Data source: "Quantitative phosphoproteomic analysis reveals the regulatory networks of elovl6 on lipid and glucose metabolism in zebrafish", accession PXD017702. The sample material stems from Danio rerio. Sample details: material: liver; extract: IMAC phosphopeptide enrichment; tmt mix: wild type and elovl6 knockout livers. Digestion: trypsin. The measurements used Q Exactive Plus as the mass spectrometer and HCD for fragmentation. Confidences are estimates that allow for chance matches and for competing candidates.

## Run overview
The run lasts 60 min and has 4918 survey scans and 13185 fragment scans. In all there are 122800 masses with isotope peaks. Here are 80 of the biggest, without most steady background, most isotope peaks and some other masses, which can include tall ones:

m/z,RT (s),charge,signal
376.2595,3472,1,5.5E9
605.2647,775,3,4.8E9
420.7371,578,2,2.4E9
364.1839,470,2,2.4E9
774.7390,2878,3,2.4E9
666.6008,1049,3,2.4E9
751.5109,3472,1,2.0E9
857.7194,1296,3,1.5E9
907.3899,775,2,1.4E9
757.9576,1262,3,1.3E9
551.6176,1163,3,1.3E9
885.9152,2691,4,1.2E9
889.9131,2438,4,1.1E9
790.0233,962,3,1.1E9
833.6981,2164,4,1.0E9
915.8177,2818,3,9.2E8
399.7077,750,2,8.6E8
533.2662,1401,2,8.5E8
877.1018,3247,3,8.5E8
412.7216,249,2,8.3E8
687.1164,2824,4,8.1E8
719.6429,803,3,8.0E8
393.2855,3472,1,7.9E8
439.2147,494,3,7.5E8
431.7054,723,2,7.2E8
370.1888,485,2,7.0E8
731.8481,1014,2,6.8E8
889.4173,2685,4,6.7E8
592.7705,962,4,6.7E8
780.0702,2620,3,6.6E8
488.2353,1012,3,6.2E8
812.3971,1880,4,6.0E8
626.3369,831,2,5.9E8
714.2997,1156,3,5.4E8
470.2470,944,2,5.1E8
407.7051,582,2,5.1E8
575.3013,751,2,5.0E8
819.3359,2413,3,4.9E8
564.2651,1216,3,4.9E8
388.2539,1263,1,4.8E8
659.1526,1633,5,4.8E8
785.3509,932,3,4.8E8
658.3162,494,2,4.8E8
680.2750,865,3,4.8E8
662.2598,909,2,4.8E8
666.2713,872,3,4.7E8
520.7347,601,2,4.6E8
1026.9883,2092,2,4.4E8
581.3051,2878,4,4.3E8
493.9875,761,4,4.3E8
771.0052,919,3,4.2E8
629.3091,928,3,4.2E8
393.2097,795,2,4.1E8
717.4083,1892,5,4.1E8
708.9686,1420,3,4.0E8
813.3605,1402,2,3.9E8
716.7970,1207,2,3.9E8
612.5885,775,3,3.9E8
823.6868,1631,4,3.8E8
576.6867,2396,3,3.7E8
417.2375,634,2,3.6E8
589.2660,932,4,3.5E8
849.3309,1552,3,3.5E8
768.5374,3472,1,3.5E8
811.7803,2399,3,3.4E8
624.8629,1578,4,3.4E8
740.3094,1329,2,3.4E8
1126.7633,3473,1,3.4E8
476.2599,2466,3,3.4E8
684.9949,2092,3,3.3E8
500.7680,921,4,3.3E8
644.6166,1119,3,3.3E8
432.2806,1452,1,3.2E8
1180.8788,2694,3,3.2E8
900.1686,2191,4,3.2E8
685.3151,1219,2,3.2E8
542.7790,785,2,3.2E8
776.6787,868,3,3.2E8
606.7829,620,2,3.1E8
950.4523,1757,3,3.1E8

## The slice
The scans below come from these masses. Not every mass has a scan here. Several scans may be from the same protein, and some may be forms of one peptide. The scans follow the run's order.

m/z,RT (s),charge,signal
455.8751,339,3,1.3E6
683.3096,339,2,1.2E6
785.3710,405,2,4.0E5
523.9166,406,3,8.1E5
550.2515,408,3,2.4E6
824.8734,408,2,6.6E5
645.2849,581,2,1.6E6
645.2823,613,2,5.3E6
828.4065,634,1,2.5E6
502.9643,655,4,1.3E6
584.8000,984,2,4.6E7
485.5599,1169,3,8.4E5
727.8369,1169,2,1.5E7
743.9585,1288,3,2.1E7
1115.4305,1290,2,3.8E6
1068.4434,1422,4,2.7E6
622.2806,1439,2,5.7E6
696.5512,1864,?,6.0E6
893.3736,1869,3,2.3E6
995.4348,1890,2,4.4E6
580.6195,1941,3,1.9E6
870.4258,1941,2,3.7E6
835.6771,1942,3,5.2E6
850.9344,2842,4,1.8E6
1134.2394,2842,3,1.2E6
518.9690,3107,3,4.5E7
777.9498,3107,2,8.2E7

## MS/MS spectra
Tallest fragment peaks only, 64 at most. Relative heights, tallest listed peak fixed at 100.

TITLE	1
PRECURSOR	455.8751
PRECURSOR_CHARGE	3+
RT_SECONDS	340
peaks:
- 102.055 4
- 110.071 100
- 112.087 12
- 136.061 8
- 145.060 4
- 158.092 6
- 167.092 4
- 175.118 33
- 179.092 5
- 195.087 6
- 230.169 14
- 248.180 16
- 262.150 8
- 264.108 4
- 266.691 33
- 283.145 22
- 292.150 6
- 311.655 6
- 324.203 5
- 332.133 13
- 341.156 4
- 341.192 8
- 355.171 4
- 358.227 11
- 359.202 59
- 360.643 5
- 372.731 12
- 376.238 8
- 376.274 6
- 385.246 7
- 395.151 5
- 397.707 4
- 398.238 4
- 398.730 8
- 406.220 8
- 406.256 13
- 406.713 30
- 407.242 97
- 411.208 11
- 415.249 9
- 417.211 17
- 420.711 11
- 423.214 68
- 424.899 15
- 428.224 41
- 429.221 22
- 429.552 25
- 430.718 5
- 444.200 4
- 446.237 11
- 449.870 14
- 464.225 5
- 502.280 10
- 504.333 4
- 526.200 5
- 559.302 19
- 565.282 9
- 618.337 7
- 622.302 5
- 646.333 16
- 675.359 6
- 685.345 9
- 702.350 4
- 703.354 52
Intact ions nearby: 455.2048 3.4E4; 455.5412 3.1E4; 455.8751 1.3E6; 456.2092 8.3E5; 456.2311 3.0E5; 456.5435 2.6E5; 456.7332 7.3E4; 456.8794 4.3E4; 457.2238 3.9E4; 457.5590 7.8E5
Match: [TMT6plex]-QGSGSGHS[Phospho]PSR
Assignment confidence: 98%
Protein: Hornerin (HRNR, Q86YZ3, Homo sapiens), a common contaminant
Peak identities:
- 110.071: Imm-H
- 423.214: precursor-H3PO4+++
- 359.202: y3
- 703.354: b6
- 428.224: y4-H3PO4
- 175.118: y1
- 283.145: y5-H3PO4++
- 559.302: b4
- 646.333: b5
- 449.870: precursor-H2O+++
- 230.169: cleaved tag
- 332.133: y5++
- 112.087: Imm-R-NH3
- 358.227: b1
- 420.711: b7++
- 502.280: b3
- 685.345: b6-H2O
- 415.249: b2
- 565.282: y5-H3PO4
- 341.192: y3-H2O
- 262.150: y2
- 618.337: a5
- 311.655: y6-H3PO4++
- 158.092: y1-NH3
- 195.087: int GH
- 675.359: a6
- 526.200: y4
- 622.302: y6-H3PO4
- 395.151: y7-H2O++
- 360.643: y6++
- 355.171: y7-H3PO4++
- 167.092: int GH-CO
- 145.060: int GS

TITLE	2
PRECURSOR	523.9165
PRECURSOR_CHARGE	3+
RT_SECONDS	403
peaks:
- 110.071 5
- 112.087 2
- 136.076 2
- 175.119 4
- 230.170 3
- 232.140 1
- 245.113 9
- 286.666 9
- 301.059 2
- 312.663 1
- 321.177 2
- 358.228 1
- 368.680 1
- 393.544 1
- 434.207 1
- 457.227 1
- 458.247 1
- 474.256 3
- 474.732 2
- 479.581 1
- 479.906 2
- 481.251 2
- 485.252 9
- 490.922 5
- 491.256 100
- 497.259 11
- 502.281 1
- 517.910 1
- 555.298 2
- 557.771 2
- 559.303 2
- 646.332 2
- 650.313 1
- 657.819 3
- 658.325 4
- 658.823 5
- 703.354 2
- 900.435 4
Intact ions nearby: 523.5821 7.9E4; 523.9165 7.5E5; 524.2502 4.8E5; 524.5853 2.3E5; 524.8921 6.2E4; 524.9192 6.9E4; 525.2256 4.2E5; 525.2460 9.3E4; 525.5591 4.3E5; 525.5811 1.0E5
Match: [TMT6plex]-QGSGSGQS[Phospho]PSRGR
Assignment confidence: 99%
Protein: Hornerin (HRNR, Q86YZ3, Homo sapiens), a common contaminant
Peak identities:
- 491.256: precursor-H3PO4+++
- 485.252: b3-NH3
- 286.666: y5++
- 175.119: y1
- 900.435: b8-H3PO4
- 230.170: cleaved tag
- 559.303: b4
- 703.354: b6
- 557.771: y12-H3PO4++
- 555.298: y5-NH3
- 321.177: y6-H3PO4++
- 112.087: Imm-R-NH3
- 646.332: b5
- 358.228: b1
- 458.247: y4-NH3
- 502.281: b3
- 232.140: y2
- 517.910: precursor-H2O+++

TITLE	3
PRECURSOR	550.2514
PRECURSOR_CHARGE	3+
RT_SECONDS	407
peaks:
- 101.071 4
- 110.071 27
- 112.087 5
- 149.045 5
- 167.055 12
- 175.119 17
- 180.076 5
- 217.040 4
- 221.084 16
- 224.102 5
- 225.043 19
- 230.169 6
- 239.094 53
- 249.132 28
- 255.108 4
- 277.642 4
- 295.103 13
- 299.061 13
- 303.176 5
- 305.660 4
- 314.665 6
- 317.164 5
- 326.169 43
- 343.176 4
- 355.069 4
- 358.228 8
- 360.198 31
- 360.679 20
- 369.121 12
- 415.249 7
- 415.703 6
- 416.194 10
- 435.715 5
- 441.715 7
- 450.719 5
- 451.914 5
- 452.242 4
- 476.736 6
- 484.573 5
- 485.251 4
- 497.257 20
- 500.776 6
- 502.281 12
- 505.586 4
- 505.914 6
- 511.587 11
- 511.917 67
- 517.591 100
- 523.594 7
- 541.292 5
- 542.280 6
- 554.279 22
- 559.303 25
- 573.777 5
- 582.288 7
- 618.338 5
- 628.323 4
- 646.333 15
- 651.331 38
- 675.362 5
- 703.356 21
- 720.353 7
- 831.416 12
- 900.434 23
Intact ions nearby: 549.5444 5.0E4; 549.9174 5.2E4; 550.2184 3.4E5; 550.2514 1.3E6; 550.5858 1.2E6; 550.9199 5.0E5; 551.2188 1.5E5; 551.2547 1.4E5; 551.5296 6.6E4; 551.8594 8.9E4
Match: [TMT6plex]-QGSGSGQS[Phospho]PGHGQR
Assignment confidence: 99%
Protein: Hornerin (HRNR, Q86YZ3, Homo sapiens), a common contaminant
Peak identities:
- 517.591: precursor-H3PO4+++
- 326.169: y6++
- 651.331: y6
- 360.198: y3
- 249.132: y4++
- 110.071: Imm-H
- 559.303: b4
- 900.434: b8-H3PO4
- 554.279: y5
- 703.356: b6
- 360.679: y7-H3PO4++
- 497.257: y4
- 175.119: y1
- 646.333: b5
- 831.416: b7
- 502.281: b3
- 358.228: b1
- 720.353: y7-H3PO4
- 415.249: b2
- 230.169: cleaved tag
- 542.280: b4-NH3
- 541.292: b4-H2O
- 303.176: y2
- 618.338: a5
- 675.362: a6
- 112.087: Imm-R-NH3
- 343.176: y3-NH3
- 277.642: y5++
- 101.071: Imm-Q
- 628.323: b5-H2O
- 485.251: b3-NH3

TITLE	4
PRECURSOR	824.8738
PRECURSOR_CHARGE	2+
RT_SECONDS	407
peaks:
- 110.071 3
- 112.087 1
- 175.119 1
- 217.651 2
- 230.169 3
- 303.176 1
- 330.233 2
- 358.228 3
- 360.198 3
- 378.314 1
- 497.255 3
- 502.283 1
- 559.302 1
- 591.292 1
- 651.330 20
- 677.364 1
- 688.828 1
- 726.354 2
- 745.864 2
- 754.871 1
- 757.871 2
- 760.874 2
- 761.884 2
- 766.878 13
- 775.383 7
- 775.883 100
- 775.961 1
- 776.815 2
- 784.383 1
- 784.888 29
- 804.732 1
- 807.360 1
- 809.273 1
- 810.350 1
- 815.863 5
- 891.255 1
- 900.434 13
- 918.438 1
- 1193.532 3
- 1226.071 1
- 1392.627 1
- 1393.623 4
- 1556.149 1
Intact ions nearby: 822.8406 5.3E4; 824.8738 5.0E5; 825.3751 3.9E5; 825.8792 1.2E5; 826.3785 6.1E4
Same neutral mass as scan 3, in a different charge state and at about the same time. Shared peaks include that scan's b1, b3, b4, y1, y2, y3, y4 and y6.
Match: [TMT6plex]-QGSGSGQS[Phospho]PGHGQR
Assignment confidence: 85%
Not ruled out: [TMT6plex]-QGSGS[Phospho]GQSPGHGQR, probability 15%
The doubt is over which residue is modified.
Protein: Hornerin (HRNR, Q86YZ3, Homo sapiens), a common contaminant
Peak identities under the best match:
- 775.883: precursor-H3PO4++
- 651.330: y6
- 900.434: b8-H3PO4
- 815.863: precursor-H2O++
- 110.071: Imm-H
- 230.169: cleaved tag
- 360.198: y3
- 1193.532: y13-H3PO4
- 497.255: y4
- 358.228: b1
- 330.233: a1
- 175.119: y1
- 688.828: b13-H3PO4++
- 559.302: b4
- 502.283: b3
- 112.087: Imm-R-NH3
- 303.176: y2

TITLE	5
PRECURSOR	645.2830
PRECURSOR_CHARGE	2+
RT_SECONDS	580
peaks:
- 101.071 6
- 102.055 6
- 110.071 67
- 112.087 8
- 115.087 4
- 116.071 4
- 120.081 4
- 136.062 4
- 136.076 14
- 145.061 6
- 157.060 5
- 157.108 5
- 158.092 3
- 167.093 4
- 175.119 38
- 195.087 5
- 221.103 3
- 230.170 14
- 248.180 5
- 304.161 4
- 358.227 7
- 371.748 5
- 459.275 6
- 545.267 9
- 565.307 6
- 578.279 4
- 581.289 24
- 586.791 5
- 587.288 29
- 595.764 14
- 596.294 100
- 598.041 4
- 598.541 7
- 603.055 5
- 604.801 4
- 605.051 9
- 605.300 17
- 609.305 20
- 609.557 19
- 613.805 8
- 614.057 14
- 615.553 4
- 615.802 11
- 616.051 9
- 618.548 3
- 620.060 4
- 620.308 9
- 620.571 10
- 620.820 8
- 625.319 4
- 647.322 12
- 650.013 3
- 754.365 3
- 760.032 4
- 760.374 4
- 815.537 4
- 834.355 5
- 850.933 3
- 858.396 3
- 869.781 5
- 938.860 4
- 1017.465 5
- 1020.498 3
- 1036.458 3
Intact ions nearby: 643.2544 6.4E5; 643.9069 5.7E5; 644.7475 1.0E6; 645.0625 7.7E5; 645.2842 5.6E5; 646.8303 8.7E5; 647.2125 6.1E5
Match: [TMT6plex]-QSSDS[Phospho]SVDR
Assignment confidence: 55%
Not ruled out: [TMT6plex]-QSSDSS[Phospho]VDR, probability 35%
The doubt is over which residue is modified.
Protein: Huntingtin (htt, A0A8M3AU50)
Peak identities under the best match:
- 596.294: precursor-H3PO4++
- 175.119: y1
- 230.170: cleaved tag
- 647.322: b4
- 545.267: y5-H3PO4
- 112.087: Imm-R-NH3
- 358.227: b1
- 101.071: Imm-Q
- 1017.465: b8-H3PO4
- 157.108: y1-H2O
- 834.355: y8-H3PO4
- 158.092: y1-NH3

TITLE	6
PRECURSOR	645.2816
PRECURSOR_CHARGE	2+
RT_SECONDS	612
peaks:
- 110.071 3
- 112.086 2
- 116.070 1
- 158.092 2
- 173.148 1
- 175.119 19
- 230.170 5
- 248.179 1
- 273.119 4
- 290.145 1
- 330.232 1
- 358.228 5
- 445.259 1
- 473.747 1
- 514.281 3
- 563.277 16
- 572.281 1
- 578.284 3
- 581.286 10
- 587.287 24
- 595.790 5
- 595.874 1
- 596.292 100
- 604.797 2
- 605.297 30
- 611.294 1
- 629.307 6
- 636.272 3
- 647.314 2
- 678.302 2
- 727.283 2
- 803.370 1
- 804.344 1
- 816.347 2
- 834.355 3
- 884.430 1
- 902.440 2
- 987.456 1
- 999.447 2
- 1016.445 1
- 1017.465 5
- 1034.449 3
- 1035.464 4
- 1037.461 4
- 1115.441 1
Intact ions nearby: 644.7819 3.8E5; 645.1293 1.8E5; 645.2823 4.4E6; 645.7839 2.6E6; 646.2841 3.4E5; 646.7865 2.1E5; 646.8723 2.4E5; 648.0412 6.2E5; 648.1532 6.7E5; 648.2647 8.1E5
Match: [TMT6plex]-QSS[Phospho]DSSVDR
Assignment confidence: 95%
Protein: Huntingtin (htt, A0A8M3AU50)
Peak identities:
- 596.292: precursor-H3PO4++
- 175.119: y1
- 563.277: y5
- 629.307: b4-H3PO4
- 358.228: b1
- 230.170: cleaved tag
- 1017.465: b8-H3PO4
- 273.119: y2-NH3
- 636.272: precursor-H2O++
- 834.355: y8-H3PO4
- 514.281: b3-H3PO4
- 678.302: y6
- 112.086: Imm-R-NH3
- 158.092: y1-NH3
- 727.283: b4
- 902.440: b7-H3PO4
- 330.232: a1
- 445.259: b2
- 1115.441: b8
- 290.145: y2
- 803.370: b6-H3PO4

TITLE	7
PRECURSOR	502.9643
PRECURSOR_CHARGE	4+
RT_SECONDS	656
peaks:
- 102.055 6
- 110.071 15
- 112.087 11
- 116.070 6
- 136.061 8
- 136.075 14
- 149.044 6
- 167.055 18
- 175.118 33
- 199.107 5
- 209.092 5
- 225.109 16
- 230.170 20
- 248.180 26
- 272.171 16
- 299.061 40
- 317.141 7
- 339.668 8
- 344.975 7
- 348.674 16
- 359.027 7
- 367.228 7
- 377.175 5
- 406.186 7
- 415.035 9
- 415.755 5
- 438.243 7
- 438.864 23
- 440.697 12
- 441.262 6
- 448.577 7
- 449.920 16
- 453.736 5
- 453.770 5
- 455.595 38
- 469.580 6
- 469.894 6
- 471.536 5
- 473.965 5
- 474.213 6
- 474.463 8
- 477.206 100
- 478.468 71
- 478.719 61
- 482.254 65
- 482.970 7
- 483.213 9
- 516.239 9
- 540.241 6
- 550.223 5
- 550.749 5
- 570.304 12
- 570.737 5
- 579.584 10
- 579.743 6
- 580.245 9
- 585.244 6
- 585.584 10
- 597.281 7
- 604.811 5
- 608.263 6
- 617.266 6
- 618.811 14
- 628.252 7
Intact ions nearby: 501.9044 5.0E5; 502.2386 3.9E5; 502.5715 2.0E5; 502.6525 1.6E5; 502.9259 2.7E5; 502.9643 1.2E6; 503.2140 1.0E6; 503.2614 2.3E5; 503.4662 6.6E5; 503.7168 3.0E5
Match: [TMT6plex]-HDDRYDS[Phospho]DRYSDR
Assignment confidence: 99%
Protein: Glycoprotein A33 (transmembrane), paralog a (gpa33a, A0A0R4IIH3)
Peak identities:
- 478.468: precursor-H3PO4++++
- 482.254: b2
- 478.719: precursor-H3PO4++++ 13C
- 175.118: y1
- 230.170: cleaved tag
- 348.674: y5++
- 110.071: Imm-H
- 136.075: Imm-Y
- 440.697: y7-H3PO4++
- 112.087: Imm-R-NH3
- 516.239: b6++
- 339.668: y5-H2O++
- 597.281: b3
- 406.186: y6++
- 367.228: b1
- 608.263: b8-H3PO4++
- 579.743: y9-H3PO4++
- 540.241: y4
- 550.223: int DDRY
- 550.749: b7-H3PO4++
- 377.175: y3

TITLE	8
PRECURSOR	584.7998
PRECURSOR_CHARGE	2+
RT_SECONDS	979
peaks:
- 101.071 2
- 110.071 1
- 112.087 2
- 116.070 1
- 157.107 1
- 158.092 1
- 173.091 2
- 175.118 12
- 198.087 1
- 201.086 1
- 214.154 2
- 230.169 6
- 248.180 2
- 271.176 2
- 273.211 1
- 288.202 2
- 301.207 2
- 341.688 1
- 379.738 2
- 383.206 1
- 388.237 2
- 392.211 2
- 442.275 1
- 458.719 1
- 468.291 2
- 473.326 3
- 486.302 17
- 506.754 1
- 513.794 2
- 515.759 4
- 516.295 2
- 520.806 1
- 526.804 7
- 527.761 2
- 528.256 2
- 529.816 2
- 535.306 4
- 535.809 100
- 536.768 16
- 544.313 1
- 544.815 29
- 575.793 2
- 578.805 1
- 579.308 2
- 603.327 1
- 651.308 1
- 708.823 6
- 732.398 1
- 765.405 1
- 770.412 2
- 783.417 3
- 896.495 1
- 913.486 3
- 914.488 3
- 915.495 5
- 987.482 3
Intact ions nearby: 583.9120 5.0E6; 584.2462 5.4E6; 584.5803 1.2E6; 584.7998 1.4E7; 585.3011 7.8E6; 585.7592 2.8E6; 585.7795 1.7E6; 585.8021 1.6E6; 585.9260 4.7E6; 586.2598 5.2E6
Match: [TMT6plex]-ASQS[Phospho]PTLR
Assignment confidence: 90%
Protein: Protein TASOR (tasorb, E7EZC0)
Peak identities:
- 535.809: precursor-H3PO4++
- 486.302: y4
- 175.118: y1
- 230.169: cleaved tag
- 783.417: b6-H3PO4
- 575.793: precursor-H2O++
- 301.207: b1
- 271.176: y2-NH3
- 288.202: y2
- 388.237: b2
- 468.291: y4-H2O
- 101.071: Imm-Q
- 770.412: y7-H3PO4
- 516.295: b3
- 112.087: Imm-R-NH3
- 273.211: a1
- 158.092: y1-NH3
- 896.495: b7-H3PO4
- 157.107: y1-H2O

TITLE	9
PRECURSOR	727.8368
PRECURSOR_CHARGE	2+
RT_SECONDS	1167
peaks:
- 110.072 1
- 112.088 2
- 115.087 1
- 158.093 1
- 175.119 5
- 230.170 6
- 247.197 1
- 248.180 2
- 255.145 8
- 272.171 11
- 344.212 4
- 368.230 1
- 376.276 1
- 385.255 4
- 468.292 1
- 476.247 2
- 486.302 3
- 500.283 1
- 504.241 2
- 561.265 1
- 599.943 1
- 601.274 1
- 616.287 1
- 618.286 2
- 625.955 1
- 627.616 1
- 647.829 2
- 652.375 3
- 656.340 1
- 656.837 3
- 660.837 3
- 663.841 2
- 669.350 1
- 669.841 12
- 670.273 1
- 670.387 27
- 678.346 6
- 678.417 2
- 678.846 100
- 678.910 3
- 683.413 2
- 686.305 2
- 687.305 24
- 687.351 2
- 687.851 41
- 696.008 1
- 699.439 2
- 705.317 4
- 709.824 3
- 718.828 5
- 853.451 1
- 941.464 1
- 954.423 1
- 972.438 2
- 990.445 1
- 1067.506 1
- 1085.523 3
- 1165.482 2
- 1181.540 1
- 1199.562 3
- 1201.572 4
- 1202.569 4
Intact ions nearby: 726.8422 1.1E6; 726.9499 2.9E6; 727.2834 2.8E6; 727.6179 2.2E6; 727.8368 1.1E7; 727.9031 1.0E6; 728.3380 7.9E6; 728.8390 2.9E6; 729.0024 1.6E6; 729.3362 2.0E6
Match: [TMT6plex]-NC[Carbamidomethyl]GGS[Phospho]PSTLPR
Assignment confidence: 95%
Protein: Protein TASOR (tasorb, E7EZC0)
Peak identities:
- 678.846: precursor-H3PO4++
- 670.387: y6
- 687.305: b5-H3PO4
- 272.171: y2
- 255.145: y2-NH3
- 230.170: cleaved tag
- 175.119: y1
- 718.828: precursor-H2O++
- 385.255: y3
- 344.212: b1
- 1085.523: b9-H3PO4
- 652.375: y6-H2O
- 486.302: y4
- 618.286: b4
- 972.438: b8-H3PO4
- 504.241: b2
- 112.088: Imm-R-NH3
- 476.247: a2
- 1165.482: b9-H2O
- 853.451: y9-H3PO4
- 368.230: y3-NH3
- 158.093: y1-NH3
- 468.292: y4-H2O
- 561.265: b3

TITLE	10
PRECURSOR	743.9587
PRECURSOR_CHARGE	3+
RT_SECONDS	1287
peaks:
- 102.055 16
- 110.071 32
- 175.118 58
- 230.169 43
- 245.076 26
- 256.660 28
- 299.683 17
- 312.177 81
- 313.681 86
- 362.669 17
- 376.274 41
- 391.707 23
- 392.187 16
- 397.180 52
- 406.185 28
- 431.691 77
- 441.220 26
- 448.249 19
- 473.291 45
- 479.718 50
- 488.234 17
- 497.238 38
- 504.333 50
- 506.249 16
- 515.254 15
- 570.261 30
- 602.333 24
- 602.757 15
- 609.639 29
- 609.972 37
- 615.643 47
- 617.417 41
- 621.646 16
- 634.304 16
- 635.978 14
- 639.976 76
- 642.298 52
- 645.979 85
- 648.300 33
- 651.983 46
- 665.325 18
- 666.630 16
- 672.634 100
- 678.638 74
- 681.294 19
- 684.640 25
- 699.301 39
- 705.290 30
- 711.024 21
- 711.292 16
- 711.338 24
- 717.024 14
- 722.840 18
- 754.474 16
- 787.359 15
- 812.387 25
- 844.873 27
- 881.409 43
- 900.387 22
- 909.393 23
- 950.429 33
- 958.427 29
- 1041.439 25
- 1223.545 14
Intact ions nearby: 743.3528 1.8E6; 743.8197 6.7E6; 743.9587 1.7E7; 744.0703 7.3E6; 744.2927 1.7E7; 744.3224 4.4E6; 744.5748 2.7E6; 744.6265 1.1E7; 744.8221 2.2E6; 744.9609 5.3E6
Match: [TMT6plex]-RGS[Phospho]NS[Phospho]SLC[Carbamidomethyl]S[Phospho]IEEEHR
Assignment confidence: 85%
Not ruled out: [TMT6plex]-RGS[Phospho]NSS[Phospho]LC[Carbamidomethyl]S[Phospho]IEEEHR, probability 15%
The doubt is over which residue is modified.
Protein: Ral GTPase-activating protein catalytic subunit alpha 2 (ralgapa2, A0A2R8QI48)
Peak identities under the best match:
- 313.681: b4-H3PO4++
- 312.177: y2
- 175.118: y1
- 397.180: b5-H3PO4++
- 881.409: y7-H3PO4
- 230.169: cleaved tag
- 699.301: y5
- 497.238: b7-H3PO4++
- 110.071: Imm-H
- 570.261: y4
- 256.660: b3-H3PO4++
- 441.220: y3
- 812.387: y6
- 1041.439: y8-H3PO4
- 681.294: y5-H2O
- 362.669: b4++
- 102.055: Imm-E
- 711.292: precursor-H3PO4+++

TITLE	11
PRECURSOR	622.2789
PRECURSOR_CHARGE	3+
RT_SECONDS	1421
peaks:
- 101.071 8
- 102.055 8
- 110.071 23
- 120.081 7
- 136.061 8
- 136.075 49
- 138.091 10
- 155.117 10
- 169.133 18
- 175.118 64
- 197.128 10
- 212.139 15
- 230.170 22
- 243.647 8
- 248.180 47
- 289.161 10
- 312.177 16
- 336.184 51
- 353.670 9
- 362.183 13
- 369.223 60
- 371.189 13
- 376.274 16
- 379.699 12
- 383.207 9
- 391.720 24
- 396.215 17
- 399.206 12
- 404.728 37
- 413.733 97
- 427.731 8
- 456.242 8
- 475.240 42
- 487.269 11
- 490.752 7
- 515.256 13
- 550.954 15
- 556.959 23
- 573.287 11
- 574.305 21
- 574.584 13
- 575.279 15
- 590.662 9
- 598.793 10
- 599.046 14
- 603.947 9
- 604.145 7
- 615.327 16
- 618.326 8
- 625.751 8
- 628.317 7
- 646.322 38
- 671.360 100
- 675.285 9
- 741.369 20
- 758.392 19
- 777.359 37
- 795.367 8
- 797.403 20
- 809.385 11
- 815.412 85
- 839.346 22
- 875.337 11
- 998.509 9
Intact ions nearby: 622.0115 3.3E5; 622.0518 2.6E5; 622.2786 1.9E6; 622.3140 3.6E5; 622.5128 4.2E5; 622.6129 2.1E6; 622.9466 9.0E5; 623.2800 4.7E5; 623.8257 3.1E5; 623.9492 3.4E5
Match: [TMT6plex]-STS[Phospho]QGS[Phospho]IGSPVYHR
Assignment confidence: 45%
Not ruled out: [TMT6plex]-S[Phospho]TSQGS[Phospho]IGSPVYHR, probability 35%; [TMT6plex]-ST[Phospho]SQGS[Phospho]IGSPVYHR, probability 20%
The doubt is over which residue is modified.
Protein: Actin-binding LIM protein 1 isoform X1 (ablim1b, A0AC58GVF0)
Peak identities under the best match:
- 671.360: y5
- 815.412: y7
- 175.118: y1
- 336.184: y5++
- 136.075: Imm-Y
- 475.240: y3
- 110.071: Imm-H
- 839.346: b6-H3PO4
- 230.170: cleaved tag
- 574.305: y4
- 797.403: y7-H2O
- 741.369: y6-NH3
- 758.392: y6
- 169.133: int PV-CO
- 312.177: y2
- 615.327: b4-H3PO4
- 371.189: y6-NH3++
- 379.699: y6++
- 399.206: y7-H2O++
- 487.269: b3-H3PO4
- 197.128: int PV
- 101.071: Imm-Q
- 456.242: y8-NH3++

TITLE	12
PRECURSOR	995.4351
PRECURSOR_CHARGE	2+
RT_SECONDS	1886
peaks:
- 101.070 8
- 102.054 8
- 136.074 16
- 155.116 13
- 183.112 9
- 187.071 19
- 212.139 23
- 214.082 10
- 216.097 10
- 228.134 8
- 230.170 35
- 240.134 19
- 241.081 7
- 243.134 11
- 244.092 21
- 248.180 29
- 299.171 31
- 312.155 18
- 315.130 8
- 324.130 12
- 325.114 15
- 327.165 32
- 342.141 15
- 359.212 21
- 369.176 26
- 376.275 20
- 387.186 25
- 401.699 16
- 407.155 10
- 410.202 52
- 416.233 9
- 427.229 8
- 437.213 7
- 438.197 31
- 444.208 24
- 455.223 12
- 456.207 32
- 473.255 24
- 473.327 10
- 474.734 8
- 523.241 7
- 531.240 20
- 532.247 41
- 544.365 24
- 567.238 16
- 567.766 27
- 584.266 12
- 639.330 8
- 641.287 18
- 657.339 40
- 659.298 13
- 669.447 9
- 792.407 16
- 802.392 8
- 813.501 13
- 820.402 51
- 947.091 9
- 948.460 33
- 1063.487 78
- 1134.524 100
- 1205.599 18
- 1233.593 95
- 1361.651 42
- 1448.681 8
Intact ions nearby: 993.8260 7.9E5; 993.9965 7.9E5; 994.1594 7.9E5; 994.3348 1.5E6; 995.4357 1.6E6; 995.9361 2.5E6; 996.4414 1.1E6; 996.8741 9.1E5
Match: [TMT6plex]-EGGPSYQDAVQSGS[Phospho]LEG
Assignment confidence: 99%
Protein: T-complex protein 1 subunit alpha (tcp1, Q9W792)
Peak identities:
- 1134.524: b9
- 1233.593: b10
- 1063.487: b8
- 820.402: b6
- 1361.651: b11
- 657.339: b5
- 230.170: cleaved tag
- 948.460: b7
- 299.171: int AVQ
- 387.186: y4-H3PO4
- 473.255: b3
- 444.208: y5-H3PO4
- 244.092: int QD
- 359.212: b1
- 531.240: y6-H3PO4
- 187.071: y2-H2O
- 1205.599: a10
- 136.074: Imm-Y
- 792.407: a6
- 659.298: y7-H3PO4
- 243.134: int LE
- 216.097: int QS
- 407.155: int YQD
- 416.233: b2
- 228.134: int VQ
- 101.070: Imm-Q
- 639.330: b5-H2O
- 802.392: b6-H2O
- 1448.681: b12
- 315.130: int QDA
- 102.054: Imm-E

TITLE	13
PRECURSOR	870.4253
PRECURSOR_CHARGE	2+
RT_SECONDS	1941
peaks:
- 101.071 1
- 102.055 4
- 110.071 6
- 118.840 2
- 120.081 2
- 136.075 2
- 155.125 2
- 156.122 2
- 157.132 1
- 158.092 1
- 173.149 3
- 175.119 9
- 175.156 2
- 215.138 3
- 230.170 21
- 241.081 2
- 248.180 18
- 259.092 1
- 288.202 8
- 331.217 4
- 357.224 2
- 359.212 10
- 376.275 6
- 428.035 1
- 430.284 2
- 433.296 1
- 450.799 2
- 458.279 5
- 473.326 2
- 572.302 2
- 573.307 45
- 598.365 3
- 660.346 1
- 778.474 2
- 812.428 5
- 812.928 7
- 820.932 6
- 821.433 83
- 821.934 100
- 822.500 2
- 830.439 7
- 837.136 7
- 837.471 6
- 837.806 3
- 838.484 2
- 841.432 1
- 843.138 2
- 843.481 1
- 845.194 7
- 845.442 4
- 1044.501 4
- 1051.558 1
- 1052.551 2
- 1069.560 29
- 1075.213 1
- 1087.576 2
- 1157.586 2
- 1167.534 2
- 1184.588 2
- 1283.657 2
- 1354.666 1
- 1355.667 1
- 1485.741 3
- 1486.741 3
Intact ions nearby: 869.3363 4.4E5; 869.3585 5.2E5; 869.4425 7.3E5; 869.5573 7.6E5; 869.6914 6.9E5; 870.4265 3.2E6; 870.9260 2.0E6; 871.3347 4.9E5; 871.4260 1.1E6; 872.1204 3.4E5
Match: [TMT6plex]-EVDPSTGELQS[Phospho]LR
Assignment confidence: 99%
Protein: Protein ref(2)P (sqstm1, F1Q5Z8)
Peak identities:
- 821.934: precursor-H3PO4++ 13C
- 821.433: precursor-H3PO4++
- 573.307: b3
- 1069.560: y10-H3PO4
- 230.170: cleaved tag
- 359.212: b1
- 175.119: y1
- 288.202: y2
- 458.279: b2
- 1044.501: b8
- 102.055: Imm-E
- 331.217: a1
- 598.365: y5-H3PO4
- 1184.588: y11-H3PO4
- 1157.586: b9
- 1167.534: y10
- 1283.657: y12-H3PO4
- 430.284: a2
- 357.224: y3-H3PO4
- 1355.667: b11-H3PO4 13C
- 101.071: Imm-Q
- 1354.666: b11-H3PO4
- 158.092: y1-NH3

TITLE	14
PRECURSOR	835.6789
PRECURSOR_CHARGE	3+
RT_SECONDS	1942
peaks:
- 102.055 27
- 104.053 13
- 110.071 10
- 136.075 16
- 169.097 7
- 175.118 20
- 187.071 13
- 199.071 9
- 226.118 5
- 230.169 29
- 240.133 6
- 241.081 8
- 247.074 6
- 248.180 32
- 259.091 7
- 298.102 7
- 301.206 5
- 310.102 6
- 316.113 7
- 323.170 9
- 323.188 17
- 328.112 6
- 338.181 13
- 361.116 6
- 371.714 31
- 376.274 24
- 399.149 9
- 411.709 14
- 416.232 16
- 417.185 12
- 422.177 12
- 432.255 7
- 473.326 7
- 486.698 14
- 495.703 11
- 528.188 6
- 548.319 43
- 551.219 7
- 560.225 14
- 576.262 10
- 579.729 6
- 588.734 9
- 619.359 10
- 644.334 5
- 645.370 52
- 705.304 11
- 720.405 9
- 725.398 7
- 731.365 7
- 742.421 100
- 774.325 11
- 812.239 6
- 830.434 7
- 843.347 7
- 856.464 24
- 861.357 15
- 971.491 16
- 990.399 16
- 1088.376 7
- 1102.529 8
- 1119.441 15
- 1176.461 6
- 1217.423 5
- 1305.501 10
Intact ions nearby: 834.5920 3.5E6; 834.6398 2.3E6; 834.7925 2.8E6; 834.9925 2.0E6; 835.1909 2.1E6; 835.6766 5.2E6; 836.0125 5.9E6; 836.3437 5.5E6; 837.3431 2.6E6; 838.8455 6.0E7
Match: [TMT6plex]-ADC[Carbamidomethyl]ES[Phospho]SEEGEMDNPPPIYR
Assignment confidence: 80%
Not ruled out: [TMT6plex]-ADC[Carbamidomethyl]ESS[Phospho]EEGEMDNPPPIYR, probability 20%
The doubt is over which residue is modified.
Protein: HNF1 homeobox a (hnf1a, Q8UVH4)
Peak identities under the best match:
- 742.421: y6
- 645.370: y5
- 548.319: y4
- 371.714: y6++
- 230.169: cleaved tag
- 102.055: Imm-E
- 856.464: y7
- 175.118: y1
- 323.188: y5++
- 136.075: Imm-Y
- 971.491: y8
- 990.399: b7-H3PO4
- 416.232: b2
- 861.357: b6-H3PO4
- 1119.441: b8-H3PO4
- 104.053: Imm-M
- 187.071: int EG
- 338.181: y2
- 705.304: b4
- 774.325: b5-H3PO4
- 576.262: b3
- 1305.501: b10-H3PO4
- 1102.529: y9
- 241.081: int EE-H2O
- 316.113: int EEG
- 298.102: int EEG-H2O
- 1088.376: b7
- 259.091: int EE
- 725.398: y6-NH3
- 1176.461: b9-H3PO4
- 247.074: int MD
- 361.116: int MDN
- 301.206: b1
- 1217.423: b8

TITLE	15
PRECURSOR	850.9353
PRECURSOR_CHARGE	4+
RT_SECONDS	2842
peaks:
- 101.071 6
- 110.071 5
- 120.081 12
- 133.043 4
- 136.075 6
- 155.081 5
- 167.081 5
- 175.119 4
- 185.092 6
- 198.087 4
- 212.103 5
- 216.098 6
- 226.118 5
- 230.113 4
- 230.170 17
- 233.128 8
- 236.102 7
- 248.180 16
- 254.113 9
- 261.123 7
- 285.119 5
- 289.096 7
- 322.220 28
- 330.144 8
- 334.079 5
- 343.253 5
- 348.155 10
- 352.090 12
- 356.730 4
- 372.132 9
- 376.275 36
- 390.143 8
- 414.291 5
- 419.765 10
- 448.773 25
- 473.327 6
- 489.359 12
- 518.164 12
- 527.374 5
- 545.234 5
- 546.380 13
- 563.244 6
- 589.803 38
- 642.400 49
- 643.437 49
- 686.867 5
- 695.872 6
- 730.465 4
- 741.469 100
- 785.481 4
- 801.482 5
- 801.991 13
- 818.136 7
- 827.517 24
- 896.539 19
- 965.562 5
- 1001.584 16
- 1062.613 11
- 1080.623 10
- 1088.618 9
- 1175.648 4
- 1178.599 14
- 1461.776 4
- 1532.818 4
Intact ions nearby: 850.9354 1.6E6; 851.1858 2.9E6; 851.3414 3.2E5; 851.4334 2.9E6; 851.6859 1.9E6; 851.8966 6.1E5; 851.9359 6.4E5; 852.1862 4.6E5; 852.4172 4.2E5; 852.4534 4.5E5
Match: [TMT6plex]-LALDVPYSSQSAASTC[Carbamidomethyl]QTLPSS[Phospho]PSPGLK[TMT6plex]
Assignment confidence: 99%
Protein: HNF1 homeobox a (hnf1a, Q8UVH4)
Peak identities:
- 741.469: b5
- 642.400: b4
- 643.437: y4
- 589.803: y9++
- 376.275: y1
- 322.220: y4++
- 448.773: y7-H3PO4++
- 827.517: y6
- 896.539: y7-H3PO4
- 230.170: cleaved tag
- 1001.584: b7
- 1178.599: y9
- 546.380: y3
- 352.090: int PSS[Phospho]
- 489.359: y2
- 1080.623: y9-H3PO4
- 348.155: int PYS
- 372.132: int TC[Carbamidomethyl]Q-H2O
- 1088.618: b8
- 233.128: int PY-CO
- 330.144: int PYS-H2O
- 390.143: int TC[Carbamidomethyl]Q
- 261.123: int PY
- 289.096: int C[Carbamidomethyl]Q
- 101.071: Imm-Q
- 185.092: int PS
- 136.075: Imm-Y
- 563.244: int PYSSQ
- 216.098: int SQ
- 527.374: b3
- 212.103: int QT-H2O
- 167.081: int PS-H2O
- 343.253: b1
- 334.079: int PSS[Phospho]-H2O
- 414.291: b2
- 155.081: int PG
- 730.465: y5
- 230.113: int QT
- 356.730: y5-H2O++
- 1532.818: b13
- 133.043: Imm-C(cam)
- 1175.648: b9
- 1461.776: b12
- 198.087: int SQ-H2O

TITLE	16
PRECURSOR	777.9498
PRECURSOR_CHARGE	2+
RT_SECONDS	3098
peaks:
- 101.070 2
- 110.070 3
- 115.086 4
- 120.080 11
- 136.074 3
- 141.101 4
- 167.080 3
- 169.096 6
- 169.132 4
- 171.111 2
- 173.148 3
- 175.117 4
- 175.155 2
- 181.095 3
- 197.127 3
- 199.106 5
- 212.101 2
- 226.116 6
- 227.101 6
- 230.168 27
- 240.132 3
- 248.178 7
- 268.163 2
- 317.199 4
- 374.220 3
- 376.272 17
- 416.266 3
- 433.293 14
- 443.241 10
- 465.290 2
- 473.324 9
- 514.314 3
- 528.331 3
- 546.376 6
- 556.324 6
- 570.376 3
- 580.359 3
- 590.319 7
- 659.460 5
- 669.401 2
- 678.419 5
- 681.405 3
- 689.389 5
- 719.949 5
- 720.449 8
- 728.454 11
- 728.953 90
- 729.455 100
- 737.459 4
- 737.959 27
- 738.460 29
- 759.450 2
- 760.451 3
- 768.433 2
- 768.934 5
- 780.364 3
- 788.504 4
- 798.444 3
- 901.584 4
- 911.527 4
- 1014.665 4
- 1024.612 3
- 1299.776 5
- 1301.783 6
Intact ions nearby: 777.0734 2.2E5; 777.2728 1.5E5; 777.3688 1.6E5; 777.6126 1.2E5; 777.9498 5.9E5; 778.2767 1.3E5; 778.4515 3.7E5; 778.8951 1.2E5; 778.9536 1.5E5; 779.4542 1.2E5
Match: [TMT6plex]-SGS[Phospho]ILELIGK[TMT6plex]
Assignment confidence: 99%
Protein: Huntingtin (htt, A0A8M3AU50)
Peak identities:
- 729.455: precursor-H3PO4++ 13C
- 728.953: precursor-H3PO4++
- 230.168: cleaved tag
- 376.272: y1
- 433.293: y2
- 443.241: b3-H3PO4
- 556.324: b4-H3PO4
- 546.376: y3
- 659.460: y4
- 768.934: precursor-H2O++
- 901.584: y6
- 788.504: y5
- 317.199: b1
- 911.527: b7-H3PO4
- 1014.665: y7
- 374.220: b2
- 416.266: y2-NH3
- 1024.612: b8-H3PO4
- 798.444: b6-H3PO4
- 669.401: b5-H3PO4

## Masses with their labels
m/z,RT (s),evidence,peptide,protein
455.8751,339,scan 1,[TMT6plex]-QGSGSGHS[Phospho]PSR,"HRNR of Homo sapiens, a contaminant"
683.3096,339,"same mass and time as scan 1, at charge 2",[TMT6plex]-QGSGSGHS[Phospho]PSR,"HRNR of Homo sapiens, a contaminant"
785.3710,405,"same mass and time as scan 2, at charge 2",[TMT6plex]-QGSGSGQS[Phospho]PSRGR,"HRNR of Homo sapiens, a contaminant"
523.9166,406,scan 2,[TMT6plex]-QGSGSGQS[Phospho]PSRGR,"HRNR of Homo sapiens, a contaminant"
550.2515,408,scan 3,[TMT6plex]-QGSGSGQS[Phospho]PGHGQR,"HRNR of Homo sapiens, a contaminant"
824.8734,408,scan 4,[TMT6plex]-QGSGSGQS[Phospho]PGHGQR (site uncertain),"HRNR of Homo sapiens, a contaminant"
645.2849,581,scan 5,[TMT6plex]-QSSDS[Phospho]SVDR (site uncertain),htt
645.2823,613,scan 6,[TMT6plex]-QSS[Phospho]DSSVDR,htt
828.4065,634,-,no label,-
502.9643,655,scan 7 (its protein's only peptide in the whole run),[TMT6plex]-HDDRYDS[Phospho]DRYSDR,gpa33a (rests on one peptide)
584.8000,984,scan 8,[TMT6plex]-ASQS[Phospho]PTLR,tasorb
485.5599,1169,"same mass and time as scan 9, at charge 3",[TMT6plex]-NC[Carbamidomethyl]GGS[Phospho]PSTLPR,tasorb
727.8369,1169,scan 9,[TMT6plex]-NC[Carbamidomethyl]GGS[Phospho]PSTLPR,tasorb
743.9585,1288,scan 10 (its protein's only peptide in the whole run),[TMT6plex]-RGS[Phospho]NS[Phospho]SLC[Carbamidomethyl]S[Phospho]IEEEHR (site uncertain),ralgapa2 (rests on one peptide)
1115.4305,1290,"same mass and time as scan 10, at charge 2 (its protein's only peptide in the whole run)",[TMT6plex]-RGS[Phospho]NS[Phospho]SLC[Carbamidomethyl]S[Phospho]IEEEHR (site uncertain),ralgapa2 (rests on one peptide)
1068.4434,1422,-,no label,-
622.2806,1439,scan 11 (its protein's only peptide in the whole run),[TMT6plex]-STS[Phospho]QGS[Phospho]IGSPVYHR (site uncertain),ablim1b (rests on one peptide)
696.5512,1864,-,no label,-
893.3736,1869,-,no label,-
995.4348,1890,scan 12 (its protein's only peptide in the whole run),[TMT6plex]-EGGPSYQDAVQSGS[Phospho]LEG,tcp1 (rests on one peptide)
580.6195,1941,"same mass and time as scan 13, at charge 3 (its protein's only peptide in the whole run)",[TMT6plex]-EVDPSTGELQS[Phospho]LR,sqstm1 (rests on one peptide)
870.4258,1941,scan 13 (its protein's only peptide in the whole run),[TMT6plex]-EVDPSTGELQS[Phospho]LR,sqstm1 (rests on one peptide)
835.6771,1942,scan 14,[TMT6plex]-ADC[Carbamidomethyl]ES[Phospho]SEEGEMDNPPPIYR (site uncertain),hnf1a
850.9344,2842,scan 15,[TMT6plex]-LALDVPYSSQSAASTC[Carbamidomethyl]QTLPSS[Phospho]PSPGLK[TMT6plex],hnf1a
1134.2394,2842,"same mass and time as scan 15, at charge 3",[TMT6plex]-LALDVPYSSQSAASTC[Carbamidomethyl]QTLPSS[Phospho]PSPGLK[TMT6plex],hnf1a
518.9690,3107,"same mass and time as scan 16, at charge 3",[TMT6plex]-SGS[Phospho]ILELIGK[TMT6plex],htt
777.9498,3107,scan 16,[TMT6plex]-SGS[Phospho]ILELIGK[TMT6plex],htt

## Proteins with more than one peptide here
- Scans 1, 2, 3 and 4: 3 peptides of Hornerin (HRNR, Q86YZ3, Homo sapiens), a common contaminant. These scans cover residues 652-664, 768-778 and 1118-1131 of its 2850 residues.
- Scans 5, 6 and 16: 2 peptides of Huntingtin (htt, A0A8M3AU50). These scans cover residues 362-371 and 638-646 of its 3169 residues.
- Scans 8 and 9: 2 peptides of Protein TASOR (tasorb, E7EZC0). These scans cover residues 73-83 and 739-746 of its 1827 residues.
- Scans 14 and 15: 2 peptides of HNF1 homeobox a (hnf1a, Q8UVH4). These scans cover residues 58-76 and 268-295 of its 560 residues.